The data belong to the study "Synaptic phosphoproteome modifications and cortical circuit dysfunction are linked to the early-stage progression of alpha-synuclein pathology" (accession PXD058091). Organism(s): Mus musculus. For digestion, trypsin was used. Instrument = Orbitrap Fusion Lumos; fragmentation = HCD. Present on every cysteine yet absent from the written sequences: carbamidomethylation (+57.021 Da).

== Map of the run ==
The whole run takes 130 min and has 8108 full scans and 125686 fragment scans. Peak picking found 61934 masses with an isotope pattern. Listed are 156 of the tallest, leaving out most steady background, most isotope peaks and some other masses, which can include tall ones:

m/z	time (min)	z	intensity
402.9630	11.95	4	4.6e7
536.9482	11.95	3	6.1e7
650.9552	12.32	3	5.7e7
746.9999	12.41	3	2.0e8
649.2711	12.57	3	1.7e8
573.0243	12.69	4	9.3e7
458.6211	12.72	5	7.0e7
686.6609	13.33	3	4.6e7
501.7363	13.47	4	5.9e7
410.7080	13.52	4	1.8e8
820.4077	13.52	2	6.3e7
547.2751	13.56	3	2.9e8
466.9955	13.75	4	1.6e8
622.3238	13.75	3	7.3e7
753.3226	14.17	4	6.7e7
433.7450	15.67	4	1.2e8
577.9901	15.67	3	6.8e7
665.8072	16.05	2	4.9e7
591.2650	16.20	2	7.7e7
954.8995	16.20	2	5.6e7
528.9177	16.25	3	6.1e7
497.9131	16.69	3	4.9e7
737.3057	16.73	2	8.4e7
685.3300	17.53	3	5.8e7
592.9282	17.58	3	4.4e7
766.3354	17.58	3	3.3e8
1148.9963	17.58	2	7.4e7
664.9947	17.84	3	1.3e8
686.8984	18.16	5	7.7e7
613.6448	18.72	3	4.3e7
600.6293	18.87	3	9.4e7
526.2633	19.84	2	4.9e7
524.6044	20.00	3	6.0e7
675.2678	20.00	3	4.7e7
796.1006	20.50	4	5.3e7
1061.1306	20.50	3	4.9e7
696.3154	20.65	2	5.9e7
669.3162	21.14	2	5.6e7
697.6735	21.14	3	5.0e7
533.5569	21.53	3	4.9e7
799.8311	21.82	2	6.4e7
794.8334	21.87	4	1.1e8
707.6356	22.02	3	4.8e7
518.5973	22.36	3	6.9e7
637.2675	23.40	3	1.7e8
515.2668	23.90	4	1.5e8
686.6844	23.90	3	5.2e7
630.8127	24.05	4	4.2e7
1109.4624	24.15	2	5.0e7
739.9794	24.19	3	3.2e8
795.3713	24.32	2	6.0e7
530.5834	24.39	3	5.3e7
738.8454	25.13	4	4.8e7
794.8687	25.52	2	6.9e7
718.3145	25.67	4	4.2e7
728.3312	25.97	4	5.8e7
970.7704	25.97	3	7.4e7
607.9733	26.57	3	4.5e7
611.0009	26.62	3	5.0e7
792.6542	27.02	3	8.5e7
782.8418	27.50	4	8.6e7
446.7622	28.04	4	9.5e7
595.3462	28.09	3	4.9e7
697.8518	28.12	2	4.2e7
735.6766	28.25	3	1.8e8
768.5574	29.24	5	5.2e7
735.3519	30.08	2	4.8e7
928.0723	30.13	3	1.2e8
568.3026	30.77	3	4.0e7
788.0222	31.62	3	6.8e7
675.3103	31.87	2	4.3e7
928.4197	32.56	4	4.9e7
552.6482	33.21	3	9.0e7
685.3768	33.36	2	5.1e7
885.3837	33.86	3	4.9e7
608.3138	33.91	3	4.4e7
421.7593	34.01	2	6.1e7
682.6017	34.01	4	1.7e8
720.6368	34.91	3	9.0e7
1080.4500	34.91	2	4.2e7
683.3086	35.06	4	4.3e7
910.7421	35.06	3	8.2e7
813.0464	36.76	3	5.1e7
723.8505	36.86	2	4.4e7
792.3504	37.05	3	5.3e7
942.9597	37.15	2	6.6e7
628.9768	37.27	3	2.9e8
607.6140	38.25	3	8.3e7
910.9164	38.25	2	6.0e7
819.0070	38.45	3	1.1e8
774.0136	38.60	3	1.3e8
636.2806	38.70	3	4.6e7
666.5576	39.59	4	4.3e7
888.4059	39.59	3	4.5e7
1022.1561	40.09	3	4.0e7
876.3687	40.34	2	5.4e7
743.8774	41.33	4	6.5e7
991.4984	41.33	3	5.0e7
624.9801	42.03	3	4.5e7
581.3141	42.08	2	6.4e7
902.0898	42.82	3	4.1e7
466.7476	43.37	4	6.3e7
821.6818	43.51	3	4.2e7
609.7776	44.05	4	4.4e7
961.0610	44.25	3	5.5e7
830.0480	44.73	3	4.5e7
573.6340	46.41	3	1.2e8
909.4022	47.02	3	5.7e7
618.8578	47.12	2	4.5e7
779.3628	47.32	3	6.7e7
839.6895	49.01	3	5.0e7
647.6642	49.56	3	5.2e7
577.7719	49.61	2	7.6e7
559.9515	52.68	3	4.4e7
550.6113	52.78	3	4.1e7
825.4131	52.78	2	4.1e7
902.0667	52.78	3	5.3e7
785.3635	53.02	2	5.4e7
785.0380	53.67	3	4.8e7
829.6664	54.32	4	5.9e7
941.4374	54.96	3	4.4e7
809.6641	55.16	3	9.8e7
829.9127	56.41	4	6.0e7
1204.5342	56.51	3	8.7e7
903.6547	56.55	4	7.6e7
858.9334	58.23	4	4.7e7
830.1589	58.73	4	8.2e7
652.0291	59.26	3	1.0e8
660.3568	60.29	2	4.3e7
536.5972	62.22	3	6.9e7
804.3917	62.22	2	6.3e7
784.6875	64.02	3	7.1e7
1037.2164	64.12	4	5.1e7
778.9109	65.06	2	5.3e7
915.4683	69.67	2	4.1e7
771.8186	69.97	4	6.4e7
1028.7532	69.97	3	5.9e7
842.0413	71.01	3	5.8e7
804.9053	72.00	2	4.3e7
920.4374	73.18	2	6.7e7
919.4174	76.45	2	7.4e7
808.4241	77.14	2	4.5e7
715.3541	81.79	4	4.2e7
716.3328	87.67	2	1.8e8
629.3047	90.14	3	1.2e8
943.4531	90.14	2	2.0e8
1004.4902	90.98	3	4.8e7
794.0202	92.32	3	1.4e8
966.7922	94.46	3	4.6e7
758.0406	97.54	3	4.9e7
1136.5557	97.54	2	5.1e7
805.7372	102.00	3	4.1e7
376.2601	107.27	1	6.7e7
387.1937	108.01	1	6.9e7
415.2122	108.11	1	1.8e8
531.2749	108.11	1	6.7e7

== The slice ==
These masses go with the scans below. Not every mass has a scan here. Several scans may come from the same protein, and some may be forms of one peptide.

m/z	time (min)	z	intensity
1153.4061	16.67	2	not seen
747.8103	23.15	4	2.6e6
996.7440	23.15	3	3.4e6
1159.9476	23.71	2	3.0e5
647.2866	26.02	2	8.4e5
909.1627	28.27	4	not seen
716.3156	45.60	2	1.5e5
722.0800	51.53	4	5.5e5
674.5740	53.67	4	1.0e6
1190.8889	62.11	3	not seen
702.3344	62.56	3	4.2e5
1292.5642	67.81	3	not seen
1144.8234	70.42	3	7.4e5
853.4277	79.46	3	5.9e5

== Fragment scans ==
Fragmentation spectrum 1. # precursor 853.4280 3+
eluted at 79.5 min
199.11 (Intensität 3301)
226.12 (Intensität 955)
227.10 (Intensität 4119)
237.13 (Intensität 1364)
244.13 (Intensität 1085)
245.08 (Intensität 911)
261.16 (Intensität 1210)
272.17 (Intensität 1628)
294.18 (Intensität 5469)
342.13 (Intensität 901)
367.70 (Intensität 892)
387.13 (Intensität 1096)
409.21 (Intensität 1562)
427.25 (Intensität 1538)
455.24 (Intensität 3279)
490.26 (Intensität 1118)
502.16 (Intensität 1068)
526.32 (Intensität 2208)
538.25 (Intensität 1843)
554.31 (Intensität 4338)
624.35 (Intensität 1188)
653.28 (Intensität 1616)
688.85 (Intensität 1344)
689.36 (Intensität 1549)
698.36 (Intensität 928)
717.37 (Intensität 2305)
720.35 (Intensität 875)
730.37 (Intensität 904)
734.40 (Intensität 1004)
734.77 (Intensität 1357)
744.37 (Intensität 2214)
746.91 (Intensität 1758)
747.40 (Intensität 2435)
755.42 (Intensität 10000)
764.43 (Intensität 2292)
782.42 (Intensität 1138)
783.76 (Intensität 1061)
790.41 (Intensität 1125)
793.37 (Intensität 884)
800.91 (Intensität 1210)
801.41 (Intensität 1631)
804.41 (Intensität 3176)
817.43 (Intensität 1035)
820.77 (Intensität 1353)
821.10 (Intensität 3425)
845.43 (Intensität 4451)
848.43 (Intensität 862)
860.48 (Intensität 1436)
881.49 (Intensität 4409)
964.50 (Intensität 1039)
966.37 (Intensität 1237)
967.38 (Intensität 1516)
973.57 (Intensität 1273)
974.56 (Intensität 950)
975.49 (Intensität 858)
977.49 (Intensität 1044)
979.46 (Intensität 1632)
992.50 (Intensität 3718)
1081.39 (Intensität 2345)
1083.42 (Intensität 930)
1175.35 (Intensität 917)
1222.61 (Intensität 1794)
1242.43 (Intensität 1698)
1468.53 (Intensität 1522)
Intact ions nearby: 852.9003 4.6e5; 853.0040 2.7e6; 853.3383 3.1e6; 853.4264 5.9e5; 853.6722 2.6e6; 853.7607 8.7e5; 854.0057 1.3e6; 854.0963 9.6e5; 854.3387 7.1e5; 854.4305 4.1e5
Ion assignments:
* 261.16 = y2
* 490.26 = y4
* 747.40 = y7
* 860.48 = y8
* 973.57 = y9
* 790.41 = y14++
* 979.46 = b9
* 244.13 = y2-NH3
* 730.37 = y7-NH3
* 624.35 = b6-H3PO4
* 782.42 = b8-H3PO4
* 881.49 = b9-H3PO4
* 1222.61 = b12-H3PO4
* 744.37 = b14-H3PO4++
* 800.91 = b15-H3PO4++
* 820.77 = precursor-H3PO4+++
* 342.13 = internal PED
* 801.41 = b15-H3PO4++ isotope
* 821.10 = precursor-H3PO4+++ isotope
Peptide call: RGLS[+79.9663]LDSAVPEDHQLLGSLTQNK
Chance of being right: 70%
Also possible: RGLSLDS[+79.9663]AVPEDHQLLGSLTQNK 20%
Localization is not certain.

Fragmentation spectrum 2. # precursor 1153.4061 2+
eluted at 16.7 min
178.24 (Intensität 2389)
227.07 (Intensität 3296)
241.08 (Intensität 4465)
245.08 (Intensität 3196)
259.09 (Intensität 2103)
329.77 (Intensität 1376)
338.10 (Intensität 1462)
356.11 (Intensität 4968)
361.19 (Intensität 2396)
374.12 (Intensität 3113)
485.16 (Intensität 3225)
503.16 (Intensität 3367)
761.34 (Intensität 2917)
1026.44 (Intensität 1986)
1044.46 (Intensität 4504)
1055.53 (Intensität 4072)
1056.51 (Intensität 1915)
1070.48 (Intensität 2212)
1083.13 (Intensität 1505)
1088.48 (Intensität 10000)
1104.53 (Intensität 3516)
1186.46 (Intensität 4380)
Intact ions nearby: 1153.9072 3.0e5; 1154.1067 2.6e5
Ion assignments:
* 361.19 = y3
* 1186.46 = y10
* 245.08 = b2
* 374.12 = b3
* 503.16 = b4
* 761.34 = y7-H3PO4
* 1088.48 = y10-H3PO4
* 227.07 = b2-H2O
* 356.11 = b3-H2O
* 485.16 = b4-H2O
* 241.08 = internal EE-H2O
* 259.09 = internal EE
Peptide call: EDEEEDEDEPTETETS[+79.9663]GER
Chance of being right: 50%
Also possible: EDEEEDEDEPTET[+79.9663]ETSGER 25%; EDEEEDEDEPTETET[+79.9663]SGER 15%
Localization is not certain.

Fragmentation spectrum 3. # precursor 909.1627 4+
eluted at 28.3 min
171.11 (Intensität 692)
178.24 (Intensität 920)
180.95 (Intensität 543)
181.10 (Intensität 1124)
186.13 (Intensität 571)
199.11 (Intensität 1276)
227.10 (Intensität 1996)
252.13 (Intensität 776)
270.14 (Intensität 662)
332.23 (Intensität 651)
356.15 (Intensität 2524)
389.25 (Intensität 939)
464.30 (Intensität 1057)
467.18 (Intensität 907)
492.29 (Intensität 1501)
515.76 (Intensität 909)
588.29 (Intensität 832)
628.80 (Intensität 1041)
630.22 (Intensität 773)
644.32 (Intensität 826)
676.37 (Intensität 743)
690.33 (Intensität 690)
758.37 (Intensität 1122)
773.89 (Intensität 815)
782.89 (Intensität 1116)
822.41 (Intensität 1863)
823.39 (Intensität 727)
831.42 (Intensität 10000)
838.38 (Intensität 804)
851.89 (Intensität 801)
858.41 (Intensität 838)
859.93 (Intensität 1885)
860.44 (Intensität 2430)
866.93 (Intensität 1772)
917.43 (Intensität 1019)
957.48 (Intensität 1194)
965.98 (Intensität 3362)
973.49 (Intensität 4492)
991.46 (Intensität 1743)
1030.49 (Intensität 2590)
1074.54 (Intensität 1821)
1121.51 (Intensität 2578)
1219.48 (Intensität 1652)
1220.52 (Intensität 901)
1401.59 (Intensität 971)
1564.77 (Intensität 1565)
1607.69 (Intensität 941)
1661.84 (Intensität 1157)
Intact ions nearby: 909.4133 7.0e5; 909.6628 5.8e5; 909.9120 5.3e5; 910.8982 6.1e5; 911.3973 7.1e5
Ion assignments:
* 332.23 = y3
* 389.25 = y4
* 973.49 = y9
* 1074.54 = y10
* 1564.77 = y15
* 782.89 = y15++
* 1661.84 = y16
* 831.42 = y16++
* 866.93 = y17++
* 965.98 = y19++
* 644.32 = y19+++
* 1030.49 = y20++
* 492.29 = b4
* 676.37 = b6
* 1219.48 = b10
* 690.33 = y13-NH3++
* 773.89 = y15-H2O++
* 822.41 = y16-H2O++
* 858.41 = y17-NH3++
* 957.48 = y19-NH3++
* 1121.51 = b10-H3PO4
* 464.30 = a4
* 171.11 = internal PT-CO
* 181.10 = internal PT-H2O
* 199.11 = internal PT
* 227.10 = internal PE
* 252.13 = internal PTA-H2O
* 270.14 = internal PTA
* 356.15 = internal PEE
Peptide call: LLQHPSTCS[+79.9663]DPEEEPTAPPAGQHTPETQEGGKK
Chance of being right: 45%
Also possible: LLQHPST[+79.9663]CSDPEEEPTAPPAGQHTPETQEGGKK 30%; LLQHPS[+79.9663]TCSDPEEEPTAPPAGQHTPETQEGGKK 10%
Localization is not certain.

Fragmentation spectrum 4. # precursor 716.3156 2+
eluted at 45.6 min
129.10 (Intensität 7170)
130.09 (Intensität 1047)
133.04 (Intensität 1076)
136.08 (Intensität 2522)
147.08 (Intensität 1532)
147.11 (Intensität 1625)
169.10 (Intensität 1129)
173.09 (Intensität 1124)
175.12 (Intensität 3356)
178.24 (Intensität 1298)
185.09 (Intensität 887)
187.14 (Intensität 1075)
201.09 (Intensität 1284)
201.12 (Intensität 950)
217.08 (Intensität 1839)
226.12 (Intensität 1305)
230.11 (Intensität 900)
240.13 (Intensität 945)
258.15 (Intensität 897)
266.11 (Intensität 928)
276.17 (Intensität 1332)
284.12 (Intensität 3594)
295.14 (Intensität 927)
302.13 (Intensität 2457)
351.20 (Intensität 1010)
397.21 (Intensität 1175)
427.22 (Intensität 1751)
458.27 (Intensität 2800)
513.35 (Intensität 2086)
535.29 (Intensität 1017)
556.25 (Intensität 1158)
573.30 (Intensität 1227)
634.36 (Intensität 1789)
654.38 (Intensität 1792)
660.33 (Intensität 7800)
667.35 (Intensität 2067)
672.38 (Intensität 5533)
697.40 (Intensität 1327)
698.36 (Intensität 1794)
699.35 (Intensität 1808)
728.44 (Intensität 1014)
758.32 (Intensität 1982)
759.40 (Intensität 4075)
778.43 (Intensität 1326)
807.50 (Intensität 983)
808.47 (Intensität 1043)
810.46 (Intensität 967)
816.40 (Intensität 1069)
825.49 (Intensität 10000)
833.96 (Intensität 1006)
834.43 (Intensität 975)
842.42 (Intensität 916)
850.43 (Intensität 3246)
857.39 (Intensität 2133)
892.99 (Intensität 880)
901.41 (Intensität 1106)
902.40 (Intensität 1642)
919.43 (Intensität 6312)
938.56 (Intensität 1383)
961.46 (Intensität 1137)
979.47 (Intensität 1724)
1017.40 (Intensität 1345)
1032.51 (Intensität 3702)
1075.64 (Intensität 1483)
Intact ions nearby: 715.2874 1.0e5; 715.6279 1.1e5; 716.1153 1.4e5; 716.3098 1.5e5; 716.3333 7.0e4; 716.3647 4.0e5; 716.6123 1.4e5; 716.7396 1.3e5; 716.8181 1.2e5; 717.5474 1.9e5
Ion assignments:
* 175.12 = y1
* 276.17 = y2
* 556.25 = y4
* 758.32 = y6
* 857.39 = y7
* 1017.40 = y8
* 201.09 = b2
* 302.13 = b3
* 458.27 = y4-H3PO4
* 573.30 = y5-H3PO4
* 660.33 = y6-H3PO4
* 759.40 = y7-H3PO4
* 919.43 = y8-H3PO4
* 1032.51 = y9-H3PO4
* 284.12 = b3-H2O
* 397.21 = b4-H2O
* 173.09 = a2
* 133.04 = imm C(cam)
Peptide call: EATLCVSDLS[+79.9663]TR
Chance of being right: 90%
Also possible: EATLCVSDLST[+79.9663]R 5%
Localization is not certain.

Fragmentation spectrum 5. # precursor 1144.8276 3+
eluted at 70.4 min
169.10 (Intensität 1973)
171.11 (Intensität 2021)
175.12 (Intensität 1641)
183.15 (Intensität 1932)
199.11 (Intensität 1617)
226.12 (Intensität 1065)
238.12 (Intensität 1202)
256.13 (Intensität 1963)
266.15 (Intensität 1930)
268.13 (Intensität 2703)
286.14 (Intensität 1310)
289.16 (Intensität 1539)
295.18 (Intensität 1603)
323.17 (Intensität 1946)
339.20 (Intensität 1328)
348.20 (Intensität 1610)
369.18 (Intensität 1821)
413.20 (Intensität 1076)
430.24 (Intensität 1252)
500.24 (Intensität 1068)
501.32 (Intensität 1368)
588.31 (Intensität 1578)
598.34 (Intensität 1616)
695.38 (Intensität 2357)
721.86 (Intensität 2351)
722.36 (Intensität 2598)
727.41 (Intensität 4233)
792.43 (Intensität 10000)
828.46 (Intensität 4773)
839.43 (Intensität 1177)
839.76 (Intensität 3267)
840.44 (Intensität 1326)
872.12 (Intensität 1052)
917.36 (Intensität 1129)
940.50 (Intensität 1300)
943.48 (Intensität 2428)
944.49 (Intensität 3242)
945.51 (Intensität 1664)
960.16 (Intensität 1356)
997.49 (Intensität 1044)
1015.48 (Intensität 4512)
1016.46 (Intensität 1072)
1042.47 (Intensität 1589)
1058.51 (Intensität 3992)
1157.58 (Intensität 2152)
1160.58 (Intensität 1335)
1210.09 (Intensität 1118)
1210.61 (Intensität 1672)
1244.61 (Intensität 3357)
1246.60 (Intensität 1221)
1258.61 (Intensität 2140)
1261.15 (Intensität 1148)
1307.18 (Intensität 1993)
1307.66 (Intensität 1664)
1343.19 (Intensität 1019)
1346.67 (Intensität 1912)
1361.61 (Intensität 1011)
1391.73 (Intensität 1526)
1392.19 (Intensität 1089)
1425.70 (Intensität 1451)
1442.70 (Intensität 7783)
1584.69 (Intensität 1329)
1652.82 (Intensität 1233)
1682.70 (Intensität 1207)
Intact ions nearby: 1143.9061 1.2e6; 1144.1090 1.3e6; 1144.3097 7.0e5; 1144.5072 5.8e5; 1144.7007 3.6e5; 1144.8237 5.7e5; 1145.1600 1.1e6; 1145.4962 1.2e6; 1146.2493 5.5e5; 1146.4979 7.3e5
Ion assignments:
* 175.12 = y1
* 289.16 = y2
* 501.32 = y4
* 727.41 = y6
* 828.46 = y7
* 943.48 = y8
* 1058.51 = y9
* 1157.58 = y10
* 1244.61 = y11
* 1442.70 = y13
* 721.86 = y13++
* 286.14 = b3
* 1425.70 = y13-NH3
* 268.13 = b3-H2O
* 500.24 = internal PTSVD
* 722.36 = y13++ isotope
Peptide call: LDGETAS[+79.9663]DS[+79.9663]ESRAETAPLPTSVDDTPEVLNR
Chance of being right: 15%
Also possible: LDGETAS[+79.9663]DSES[+79.9663]RAETAPLPTSVDDTPEVLNR 15%; LDGETAS[+79.9663]DSESRAET[+79.9663]APLPTSVDDTPEVLNR 10%; LDGET[+79.9663]ASDS[+79.9663]ESRAETAPLPTSVDDTPEVLNR 10%
Localization is not certain.

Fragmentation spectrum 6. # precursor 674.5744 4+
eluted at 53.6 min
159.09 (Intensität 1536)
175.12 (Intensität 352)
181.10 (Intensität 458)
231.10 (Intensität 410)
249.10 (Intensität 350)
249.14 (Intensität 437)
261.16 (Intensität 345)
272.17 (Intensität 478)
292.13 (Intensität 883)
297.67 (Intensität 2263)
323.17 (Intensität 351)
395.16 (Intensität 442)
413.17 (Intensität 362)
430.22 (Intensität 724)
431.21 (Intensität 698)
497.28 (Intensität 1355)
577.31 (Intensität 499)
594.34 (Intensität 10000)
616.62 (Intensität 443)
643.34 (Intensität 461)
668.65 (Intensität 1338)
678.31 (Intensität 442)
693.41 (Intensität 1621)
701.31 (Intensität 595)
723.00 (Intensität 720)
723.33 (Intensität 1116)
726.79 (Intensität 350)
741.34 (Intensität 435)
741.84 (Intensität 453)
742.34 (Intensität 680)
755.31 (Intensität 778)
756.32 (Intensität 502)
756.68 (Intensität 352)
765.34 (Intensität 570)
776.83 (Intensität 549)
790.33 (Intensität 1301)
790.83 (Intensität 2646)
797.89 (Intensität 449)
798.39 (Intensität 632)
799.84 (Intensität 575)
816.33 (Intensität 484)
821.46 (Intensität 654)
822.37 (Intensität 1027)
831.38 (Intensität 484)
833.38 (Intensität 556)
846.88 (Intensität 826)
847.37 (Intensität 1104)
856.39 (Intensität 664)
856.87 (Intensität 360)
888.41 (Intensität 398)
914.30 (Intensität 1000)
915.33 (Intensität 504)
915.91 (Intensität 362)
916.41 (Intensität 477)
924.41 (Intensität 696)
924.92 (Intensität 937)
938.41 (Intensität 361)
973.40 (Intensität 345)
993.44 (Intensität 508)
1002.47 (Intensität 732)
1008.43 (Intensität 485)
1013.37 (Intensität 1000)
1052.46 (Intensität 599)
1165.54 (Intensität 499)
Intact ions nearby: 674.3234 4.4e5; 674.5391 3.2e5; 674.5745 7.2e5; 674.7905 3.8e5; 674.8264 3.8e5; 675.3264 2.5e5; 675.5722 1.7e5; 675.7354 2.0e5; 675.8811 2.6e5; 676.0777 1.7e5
Ion assignments:
* 175.12 = y1
* 272.17 = y2
* 497.28 = y4
* 249.14 = y4++
* 594.34 = y5
* 297.67 = y5++
* 693.41 = y6
* 821.46 = y7
* 577.31 = y5-NH3
* 249.10 = b2-NH3
* 726.79 = b13-NH3++
* 755.31 = b14-NH3++
* 790.33 = b15-H2O++
* 790.83 = b15-NH3++
* 846.88 = b16-H2O++
* 847.37 = b16-NH3++
* 292.13 = internal YQ
* 323.17 = internal PPQ
Peptide call: QHS[+79.9663]LPSSEHLGTDGALYQVPPQPR at M+1
Chance of being right: 25%
Also possible: QHSLPSSEHLGTDGALY[+79.9663]QVPPQPR at M+1 20%; QHSLPS[+79.9663]SEHLGTDGALYQVPPQPR at M+1 15%; QHSLPSS[+79.9663]EHLGTDGALYQVPPQPR at M+1 15%
Localization is not certain.

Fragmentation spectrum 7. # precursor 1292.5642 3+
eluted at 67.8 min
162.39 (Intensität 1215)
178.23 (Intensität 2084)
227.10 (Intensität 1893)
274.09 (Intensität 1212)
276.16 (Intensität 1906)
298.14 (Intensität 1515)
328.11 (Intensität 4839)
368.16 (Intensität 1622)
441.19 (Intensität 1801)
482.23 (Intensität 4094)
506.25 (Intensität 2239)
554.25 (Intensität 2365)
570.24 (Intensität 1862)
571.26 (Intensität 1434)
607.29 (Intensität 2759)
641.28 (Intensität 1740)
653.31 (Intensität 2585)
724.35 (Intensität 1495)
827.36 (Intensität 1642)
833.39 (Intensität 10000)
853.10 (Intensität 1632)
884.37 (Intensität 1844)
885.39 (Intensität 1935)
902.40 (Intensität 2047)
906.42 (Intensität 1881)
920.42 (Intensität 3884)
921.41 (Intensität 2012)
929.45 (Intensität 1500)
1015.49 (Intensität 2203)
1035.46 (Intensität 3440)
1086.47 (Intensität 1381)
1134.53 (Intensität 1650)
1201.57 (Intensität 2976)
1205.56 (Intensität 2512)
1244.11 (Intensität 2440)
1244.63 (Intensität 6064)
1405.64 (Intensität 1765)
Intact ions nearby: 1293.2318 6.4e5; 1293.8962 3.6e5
Ion assignments:
* 276.16 = y2
* 506.25 = y4
* 607.29 = y5
* 833.39 = y7
* 482.23 = b5
* 906.42 = b9
* 1035.46 = b10
* 1134.53 = b11
* 1205.56 = b12
* 1405.64 = b14
* 902.40 = y8-H3PO4
* 1015.49 = y9-H3PO4
* 1201.57 = y11-H3PO4
* 227.10 = internal PE
* 328.11 = internal PDD
* 441.19 = internal PDDL
* 570.24 = internal PDDLE
* 653.31 = internal PPTEEV
Peptide call: APSPEPPTEEVAAETNSTPDDLEAQDALS[+79.9663]PETTEEK
Chance of being right: 80%
Also possible: APSPEPPTEEVAAETNST[+79.9663]PDDLEAQDALSPETTEEK 5%
Localization is not certain.

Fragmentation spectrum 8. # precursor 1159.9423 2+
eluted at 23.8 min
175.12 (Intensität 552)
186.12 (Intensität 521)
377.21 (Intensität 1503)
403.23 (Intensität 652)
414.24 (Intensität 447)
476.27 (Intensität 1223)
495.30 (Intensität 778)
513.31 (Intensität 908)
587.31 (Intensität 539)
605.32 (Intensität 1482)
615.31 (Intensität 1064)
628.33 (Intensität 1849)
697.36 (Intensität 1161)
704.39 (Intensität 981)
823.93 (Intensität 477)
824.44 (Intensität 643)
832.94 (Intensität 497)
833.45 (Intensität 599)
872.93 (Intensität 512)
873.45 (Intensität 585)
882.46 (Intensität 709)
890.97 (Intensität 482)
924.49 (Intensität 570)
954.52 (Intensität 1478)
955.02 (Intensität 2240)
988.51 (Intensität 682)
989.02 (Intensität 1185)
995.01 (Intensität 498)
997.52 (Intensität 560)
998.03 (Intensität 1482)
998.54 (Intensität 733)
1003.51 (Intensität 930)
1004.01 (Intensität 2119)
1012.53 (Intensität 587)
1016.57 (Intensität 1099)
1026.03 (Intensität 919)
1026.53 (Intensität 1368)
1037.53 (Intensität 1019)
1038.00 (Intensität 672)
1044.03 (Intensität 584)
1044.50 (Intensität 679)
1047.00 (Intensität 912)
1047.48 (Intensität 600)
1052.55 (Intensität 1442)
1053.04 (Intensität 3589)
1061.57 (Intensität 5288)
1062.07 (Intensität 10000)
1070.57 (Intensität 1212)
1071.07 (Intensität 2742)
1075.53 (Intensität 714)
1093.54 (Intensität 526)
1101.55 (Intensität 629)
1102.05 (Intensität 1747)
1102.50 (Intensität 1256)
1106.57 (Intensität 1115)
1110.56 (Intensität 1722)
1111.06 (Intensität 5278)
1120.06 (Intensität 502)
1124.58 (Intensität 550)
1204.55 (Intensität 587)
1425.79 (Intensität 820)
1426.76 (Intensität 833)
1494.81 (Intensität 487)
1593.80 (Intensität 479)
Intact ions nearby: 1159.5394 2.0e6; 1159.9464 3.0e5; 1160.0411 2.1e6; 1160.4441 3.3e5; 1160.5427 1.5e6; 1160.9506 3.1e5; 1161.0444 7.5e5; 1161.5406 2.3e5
Ion assignments:
* 175.12 = y1
* 403.23 = y3
* 615.31 = y5
Peptide call: T[+79.9663]EARSSDEENGPPSS[+79.9663]PDLDR
Chance of being right: 20%
Also possible: TEARSS[+79.9663]DEENGPPSS[+79.9663]PDLDR 10%; TEARS[+79.9663]SDEENGPPSS[+79.9663]PDLDR 5%; T[+79.9663]EARSS[+79.9663]DEENGPPSSPDLDR 5%
Localization is not certain.

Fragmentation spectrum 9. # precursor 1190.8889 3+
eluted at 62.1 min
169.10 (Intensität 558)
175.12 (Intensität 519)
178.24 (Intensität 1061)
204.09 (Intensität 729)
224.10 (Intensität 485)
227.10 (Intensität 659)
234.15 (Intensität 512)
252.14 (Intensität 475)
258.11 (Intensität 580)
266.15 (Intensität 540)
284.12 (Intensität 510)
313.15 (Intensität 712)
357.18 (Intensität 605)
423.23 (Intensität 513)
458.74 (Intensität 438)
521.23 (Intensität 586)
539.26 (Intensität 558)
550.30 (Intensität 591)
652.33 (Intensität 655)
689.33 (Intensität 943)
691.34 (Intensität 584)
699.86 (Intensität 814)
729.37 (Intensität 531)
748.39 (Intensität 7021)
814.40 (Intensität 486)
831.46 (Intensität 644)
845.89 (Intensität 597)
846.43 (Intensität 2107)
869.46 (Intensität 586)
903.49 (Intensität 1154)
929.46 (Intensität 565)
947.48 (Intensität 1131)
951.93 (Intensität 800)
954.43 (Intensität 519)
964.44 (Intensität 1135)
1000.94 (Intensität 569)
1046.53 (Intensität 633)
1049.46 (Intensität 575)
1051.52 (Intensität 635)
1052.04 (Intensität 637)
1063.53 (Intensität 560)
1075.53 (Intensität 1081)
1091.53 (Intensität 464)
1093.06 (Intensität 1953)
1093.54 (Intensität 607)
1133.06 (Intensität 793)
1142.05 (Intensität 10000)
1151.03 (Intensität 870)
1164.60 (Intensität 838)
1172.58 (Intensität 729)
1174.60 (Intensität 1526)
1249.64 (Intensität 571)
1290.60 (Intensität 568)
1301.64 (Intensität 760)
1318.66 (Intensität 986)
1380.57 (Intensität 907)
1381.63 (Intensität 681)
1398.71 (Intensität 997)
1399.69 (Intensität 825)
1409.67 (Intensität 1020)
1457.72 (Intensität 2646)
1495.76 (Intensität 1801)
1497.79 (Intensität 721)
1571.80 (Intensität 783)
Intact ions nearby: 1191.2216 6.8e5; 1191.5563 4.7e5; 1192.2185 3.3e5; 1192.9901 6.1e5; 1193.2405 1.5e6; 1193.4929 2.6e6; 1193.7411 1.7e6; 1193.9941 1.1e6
Ion assignments:
* 175.12 = y1
* 846.43 = y8
* 947.48 = y9
* 1075.53 = y10
* 1174.60 = y11
* 1457.72 = y14
* 729.37 = y14++
* 423.23 = b8++
* 458.74 = b9++
* 1249.64 = b12
* 1409.67 = b13
* 1000.94 = b18++
* 929.46 = y9-H2O
* 845.89 = b16-H3PO4++
* 951.93 = b18-H3PO4++
* 252.14 = internal PPG
* 284.12 = internal PAD
Peptide call: RPPGVHNSAYIGCPS[+79.9663]DPDLPADVQTPSSTELGR
Chance of being right: 90%
Also possible: -

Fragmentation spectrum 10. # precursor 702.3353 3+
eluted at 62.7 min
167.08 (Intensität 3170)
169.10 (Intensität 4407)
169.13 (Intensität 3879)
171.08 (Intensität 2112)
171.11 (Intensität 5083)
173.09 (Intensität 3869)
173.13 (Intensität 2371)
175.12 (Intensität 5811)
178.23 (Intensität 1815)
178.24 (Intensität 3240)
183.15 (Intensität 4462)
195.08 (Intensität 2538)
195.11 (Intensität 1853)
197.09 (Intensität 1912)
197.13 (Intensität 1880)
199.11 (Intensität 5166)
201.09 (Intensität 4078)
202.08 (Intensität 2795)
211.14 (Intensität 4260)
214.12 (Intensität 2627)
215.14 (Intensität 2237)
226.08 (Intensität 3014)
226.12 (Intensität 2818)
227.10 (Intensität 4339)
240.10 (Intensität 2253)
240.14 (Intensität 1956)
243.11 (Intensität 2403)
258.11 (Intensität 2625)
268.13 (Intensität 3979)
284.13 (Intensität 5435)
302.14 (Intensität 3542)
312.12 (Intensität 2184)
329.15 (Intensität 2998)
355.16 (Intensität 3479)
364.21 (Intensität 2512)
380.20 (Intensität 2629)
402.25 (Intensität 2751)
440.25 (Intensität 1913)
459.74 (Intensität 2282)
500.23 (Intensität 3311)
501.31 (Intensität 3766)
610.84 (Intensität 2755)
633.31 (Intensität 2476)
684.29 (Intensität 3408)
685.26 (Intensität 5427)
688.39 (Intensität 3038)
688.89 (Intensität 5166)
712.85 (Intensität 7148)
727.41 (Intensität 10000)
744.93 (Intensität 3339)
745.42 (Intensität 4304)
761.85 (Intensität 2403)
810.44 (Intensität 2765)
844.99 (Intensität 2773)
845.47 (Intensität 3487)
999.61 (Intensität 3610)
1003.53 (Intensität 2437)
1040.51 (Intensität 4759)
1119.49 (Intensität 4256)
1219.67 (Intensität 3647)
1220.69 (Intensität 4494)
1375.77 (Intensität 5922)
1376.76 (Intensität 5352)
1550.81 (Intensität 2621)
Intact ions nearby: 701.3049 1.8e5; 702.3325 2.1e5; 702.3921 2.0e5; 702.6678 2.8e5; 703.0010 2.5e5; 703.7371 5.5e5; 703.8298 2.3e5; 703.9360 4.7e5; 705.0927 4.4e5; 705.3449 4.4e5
Ion assignments:
* 175.12 = y1
* 402.25 = y3
* 501.31 = y4
* 727.41 = y6
* 364.21 = y6++
* 761.85 = y13++
* 201.09 = b2
* 302.14 = b3
* 810.44 = y7-H3PO4
* 1040.51 = y9-H3PO4
* 712.85 = y13-H3PO4++
* 284.13 = b3-H2O
* 355.16 = b4-H2O
* 173.09 = a2
* 500.23 = internal PTSVD
Peptide call: AETAPLPTSVDDT[+79.9663]PEVLNR
Chance of being right: 98%
Also possible: -

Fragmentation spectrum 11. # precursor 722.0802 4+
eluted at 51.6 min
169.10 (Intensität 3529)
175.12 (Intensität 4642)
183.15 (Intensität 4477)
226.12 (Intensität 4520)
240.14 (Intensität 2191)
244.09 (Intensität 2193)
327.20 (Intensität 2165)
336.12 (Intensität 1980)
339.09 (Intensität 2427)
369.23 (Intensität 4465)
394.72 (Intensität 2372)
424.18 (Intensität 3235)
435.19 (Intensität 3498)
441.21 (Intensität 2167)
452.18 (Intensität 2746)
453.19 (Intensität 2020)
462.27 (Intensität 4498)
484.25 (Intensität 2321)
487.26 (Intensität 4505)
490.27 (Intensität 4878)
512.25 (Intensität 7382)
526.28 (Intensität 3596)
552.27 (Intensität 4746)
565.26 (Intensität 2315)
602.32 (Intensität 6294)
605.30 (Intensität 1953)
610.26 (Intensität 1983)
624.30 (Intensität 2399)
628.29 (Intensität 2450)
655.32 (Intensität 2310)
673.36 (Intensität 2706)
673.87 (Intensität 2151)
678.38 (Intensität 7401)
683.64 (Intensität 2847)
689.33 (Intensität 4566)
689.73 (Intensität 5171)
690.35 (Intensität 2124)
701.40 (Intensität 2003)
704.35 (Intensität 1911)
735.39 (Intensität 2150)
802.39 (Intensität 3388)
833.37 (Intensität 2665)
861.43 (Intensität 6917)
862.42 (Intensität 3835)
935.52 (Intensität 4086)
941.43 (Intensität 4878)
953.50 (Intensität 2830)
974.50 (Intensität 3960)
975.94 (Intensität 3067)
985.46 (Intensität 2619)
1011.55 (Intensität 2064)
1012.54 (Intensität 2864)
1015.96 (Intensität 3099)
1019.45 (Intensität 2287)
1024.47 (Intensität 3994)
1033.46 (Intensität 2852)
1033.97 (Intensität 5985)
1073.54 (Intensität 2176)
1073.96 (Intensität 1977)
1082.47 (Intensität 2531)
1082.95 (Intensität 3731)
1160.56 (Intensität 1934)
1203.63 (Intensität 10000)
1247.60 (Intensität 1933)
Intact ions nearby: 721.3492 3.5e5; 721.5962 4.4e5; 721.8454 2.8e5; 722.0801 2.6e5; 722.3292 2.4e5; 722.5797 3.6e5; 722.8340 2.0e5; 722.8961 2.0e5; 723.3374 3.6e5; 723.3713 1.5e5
Ion assignments:
* 175.12 = y1
* 526.28 = y4
* 655.32 = y5
* 802.39 = y6
* 1073.54 = y9
* 1160.56 = y10
* 1247.60 = y11
* 624.30 = y11++
* 1082.47 = y19++
* 169.10 = b2
* 441.21 = b5
* 512.25 = b6
* 985.46 = y8-NH3
* 941.43 = y17-H3PO4++
* 1073.96 = y19-NH3++
* 424.18 = b5-NH3
* 1033.46 = b21-H2O++
* 484.25 = a6
* 226.12 = internal GAP
* 1033.97 = b21-H2O++ isotope
Peptide call: APQSGAPLPSS[+79.9663]GNEQHSSASIFEHVDR
Chance of being right: 80%
Also possible: APQSGAPLPS[+79.9663]SGNEQHSSASIFEHVDR 10%
Localization is not certain.

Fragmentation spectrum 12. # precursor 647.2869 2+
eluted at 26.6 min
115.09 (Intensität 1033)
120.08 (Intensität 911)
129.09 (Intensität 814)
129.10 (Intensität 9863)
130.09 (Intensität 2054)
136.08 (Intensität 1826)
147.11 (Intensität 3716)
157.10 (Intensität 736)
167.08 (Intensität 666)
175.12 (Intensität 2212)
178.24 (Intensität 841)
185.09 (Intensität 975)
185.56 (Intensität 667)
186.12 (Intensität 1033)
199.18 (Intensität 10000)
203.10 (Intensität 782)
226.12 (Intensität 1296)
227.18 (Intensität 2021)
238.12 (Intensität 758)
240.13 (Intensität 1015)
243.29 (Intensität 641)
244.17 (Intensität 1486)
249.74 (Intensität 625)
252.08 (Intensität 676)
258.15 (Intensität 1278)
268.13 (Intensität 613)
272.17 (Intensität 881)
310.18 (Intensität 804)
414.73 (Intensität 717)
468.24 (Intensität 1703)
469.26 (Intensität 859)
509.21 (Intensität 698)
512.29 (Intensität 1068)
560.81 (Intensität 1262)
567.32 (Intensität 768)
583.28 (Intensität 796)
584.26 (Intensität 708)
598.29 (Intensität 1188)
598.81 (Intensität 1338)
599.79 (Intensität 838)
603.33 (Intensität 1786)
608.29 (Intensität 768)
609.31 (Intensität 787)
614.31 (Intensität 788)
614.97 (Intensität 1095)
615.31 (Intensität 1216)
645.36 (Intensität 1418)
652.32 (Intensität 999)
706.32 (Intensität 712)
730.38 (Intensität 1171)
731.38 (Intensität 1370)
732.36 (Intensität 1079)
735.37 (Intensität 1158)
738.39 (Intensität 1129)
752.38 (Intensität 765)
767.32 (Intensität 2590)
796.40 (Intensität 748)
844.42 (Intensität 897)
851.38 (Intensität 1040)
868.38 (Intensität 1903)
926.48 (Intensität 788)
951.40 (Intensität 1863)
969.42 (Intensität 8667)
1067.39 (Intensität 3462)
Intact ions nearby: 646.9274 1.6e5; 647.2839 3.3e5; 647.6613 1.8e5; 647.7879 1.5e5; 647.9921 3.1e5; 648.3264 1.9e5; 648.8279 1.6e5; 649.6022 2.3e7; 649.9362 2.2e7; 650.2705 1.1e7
Ion assignments:
* 147.11 = y1
* 310.18 = y2
* 468.24 = y4
* 583.28 = y5
* 1067.39 = y9
* 227.18 = b2
* 129.10 = y1-H2O
* 130.09 = y1-NH3
* 767.32 = y7-H3PO4
* 868.38 = y8-H3PO4
* 969.42 = y9-H3PO4
* 199.18 = a2
* 598.29 = precursor-H3PO4++
* 185.09 = internal TT-H2O
* 203.10 = internal TT
* 136.08 = imm Y
Peptide call: LITTDS[+79.9663]DGTYK
Chance of being right: 85%
Also possible: LITT[+79.9663]DSDGTYK 10%
Localization is not certain.

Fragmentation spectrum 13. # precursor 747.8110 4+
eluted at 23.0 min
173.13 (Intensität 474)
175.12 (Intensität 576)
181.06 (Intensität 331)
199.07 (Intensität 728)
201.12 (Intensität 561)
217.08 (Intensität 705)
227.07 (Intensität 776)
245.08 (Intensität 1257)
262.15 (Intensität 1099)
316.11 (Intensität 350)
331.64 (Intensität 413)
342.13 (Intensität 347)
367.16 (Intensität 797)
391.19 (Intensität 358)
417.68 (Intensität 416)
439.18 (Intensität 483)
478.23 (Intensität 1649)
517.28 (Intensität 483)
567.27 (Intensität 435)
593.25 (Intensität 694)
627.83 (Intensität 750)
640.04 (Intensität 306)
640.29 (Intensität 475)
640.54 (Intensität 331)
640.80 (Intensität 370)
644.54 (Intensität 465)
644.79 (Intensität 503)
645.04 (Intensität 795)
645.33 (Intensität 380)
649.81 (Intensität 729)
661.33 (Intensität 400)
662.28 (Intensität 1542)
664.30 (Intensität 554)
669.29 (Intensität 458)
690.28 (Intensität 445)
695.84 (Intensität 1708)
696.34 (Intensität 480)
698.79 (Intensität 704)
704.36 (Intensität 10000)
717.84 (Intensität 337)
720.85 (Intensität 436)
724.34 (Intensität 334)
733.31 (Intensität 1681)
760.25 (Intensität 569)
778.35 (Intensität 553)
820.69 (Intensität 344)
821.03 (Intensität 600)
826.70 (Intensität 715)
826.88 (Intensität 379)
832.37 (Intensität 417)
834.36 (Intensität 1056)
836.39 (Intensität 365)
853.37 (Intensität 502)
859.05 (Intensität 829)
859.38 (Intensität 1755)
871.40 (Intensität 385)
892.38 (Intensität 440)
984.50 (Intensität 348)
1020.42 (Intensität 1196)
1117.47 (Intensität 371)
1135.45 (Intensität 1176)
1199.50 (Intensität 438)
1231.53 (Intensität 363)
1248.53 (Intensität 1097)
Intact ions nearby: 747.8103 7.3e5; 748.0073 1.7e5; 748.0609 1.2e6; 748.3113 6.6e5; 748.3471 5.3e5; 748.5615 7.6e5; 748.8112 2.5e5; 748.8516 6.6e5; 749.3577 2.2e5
Ion assignments:
* 175.12 = y1
* 262.15 = y2
* 391.19 = y3
* 478.23 = y4
* 593.25 = y5
* 760.25 = y6
* 245.08 = b2
* 316.11 = b3
* 662.28 = y6-H3PO4
* 331.64 = y6-H3PO4++
* 733.31 = y7-H3PO4
* 367.16 = y7-H3PO4++
* 834.36 = y8-H3PO4
* 417.68 = y8-H3PO4++
* 1020.42 = y10-H3PO4
* 1135.45 = y11-H3PO4
* 1248.53 = y12-H3PO4
* 724.34 = y14-H3PO4++
* 832.37 = y16-H3PO4++
* 227.07 = b2-H2O
* 217.08 = a2
* 342.13 = internal PED
* 439.18 = internal PPED
* 567.27 = internal PPEDK
Peptide call: EDAPPEDKESESEAKLDGETAS[+79.9663]DSESR
Chance of being right: 99%
Also possible: -

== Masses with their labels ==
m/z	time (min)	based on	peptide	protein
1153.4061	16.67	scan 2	EDEEEDEDEPTETETS[+79.9663]GER (site uncertain)	Akt1s1
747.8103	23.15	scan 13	EDAPPEDKESESEAKLDGETAS[+79.9663]DSESR	Cds2
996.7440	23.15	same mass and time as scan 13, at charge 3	EDAPPEDKESESEAKLDGETAS[+79.9663]DSESR	Cds2
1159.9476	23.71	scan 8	T[+79.9663]EARSSDEENGPPSS[+79.9663]PDLDR (only a guess)	Akt1s1, if the peptide is right
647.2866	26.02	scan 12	LITTDS[+79.9663]DGTYK (site uncertain)	Kiaa1549
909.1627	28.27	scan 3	LLQHPSTCS[+79.9663]DPEEEPTAPPAGQHTPETQEGGKK (site uncertain)	Abl2
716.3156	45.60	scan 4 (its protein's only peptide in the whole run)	EATLCVSDLS[+79.9663]TR (site uncertain)	Htr2a (rests on one peptide)
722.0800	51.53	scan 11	APQSGAPLPSS[+79.9663]GNEQHSSASIFEHVDR (site uncertain)	Kiaa1549
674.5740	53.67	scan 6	QHS[+79.9663]LPSSEHLGTDGALYQVPPQPR at M+1 (only a guess)	Nckipsd, if the peptide is right
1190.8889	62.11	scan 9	RPPGVHNSAYIGCPS[+79.9663]DPDLPADVQTPSSTELGR	Kiaa1549
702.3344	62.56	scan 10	AETAPLPTSVDDT[+79.9663]PEVLNR	Cds2
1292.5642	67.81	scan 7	APSPEPPTEEVAAETNSTPDDLEAQDALS[+79.9663]PETTEEK (site uncertain)	Nckipsd
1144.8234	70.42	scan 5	LDGETAS[+79.9663]DS[+79.9663]ESRAETAPLPTSVDDTPEVLNR (only a guess)	Cds2, if the peptide is right
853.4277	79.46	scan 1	RGLS[+79.9663]LDSAVPEDHQLLGSLTQNK (site uncertain)	Tph2

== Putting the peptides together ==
- Scans 9, 11 and 12: 3 peptides of UPF0606 protein KIAA1549 (Kiaa1549, Q68FD9). These scans cover residues 1434-1460 and 1608-1651 of its 1940 residues.
- Scans 10 and 13: 2 peptides of Phosphatidate cytidylyltransferase 2 (Cds2, Q99L43). These scans cover residues 11-56 of its 444 residues. Scan 5 may belong here too.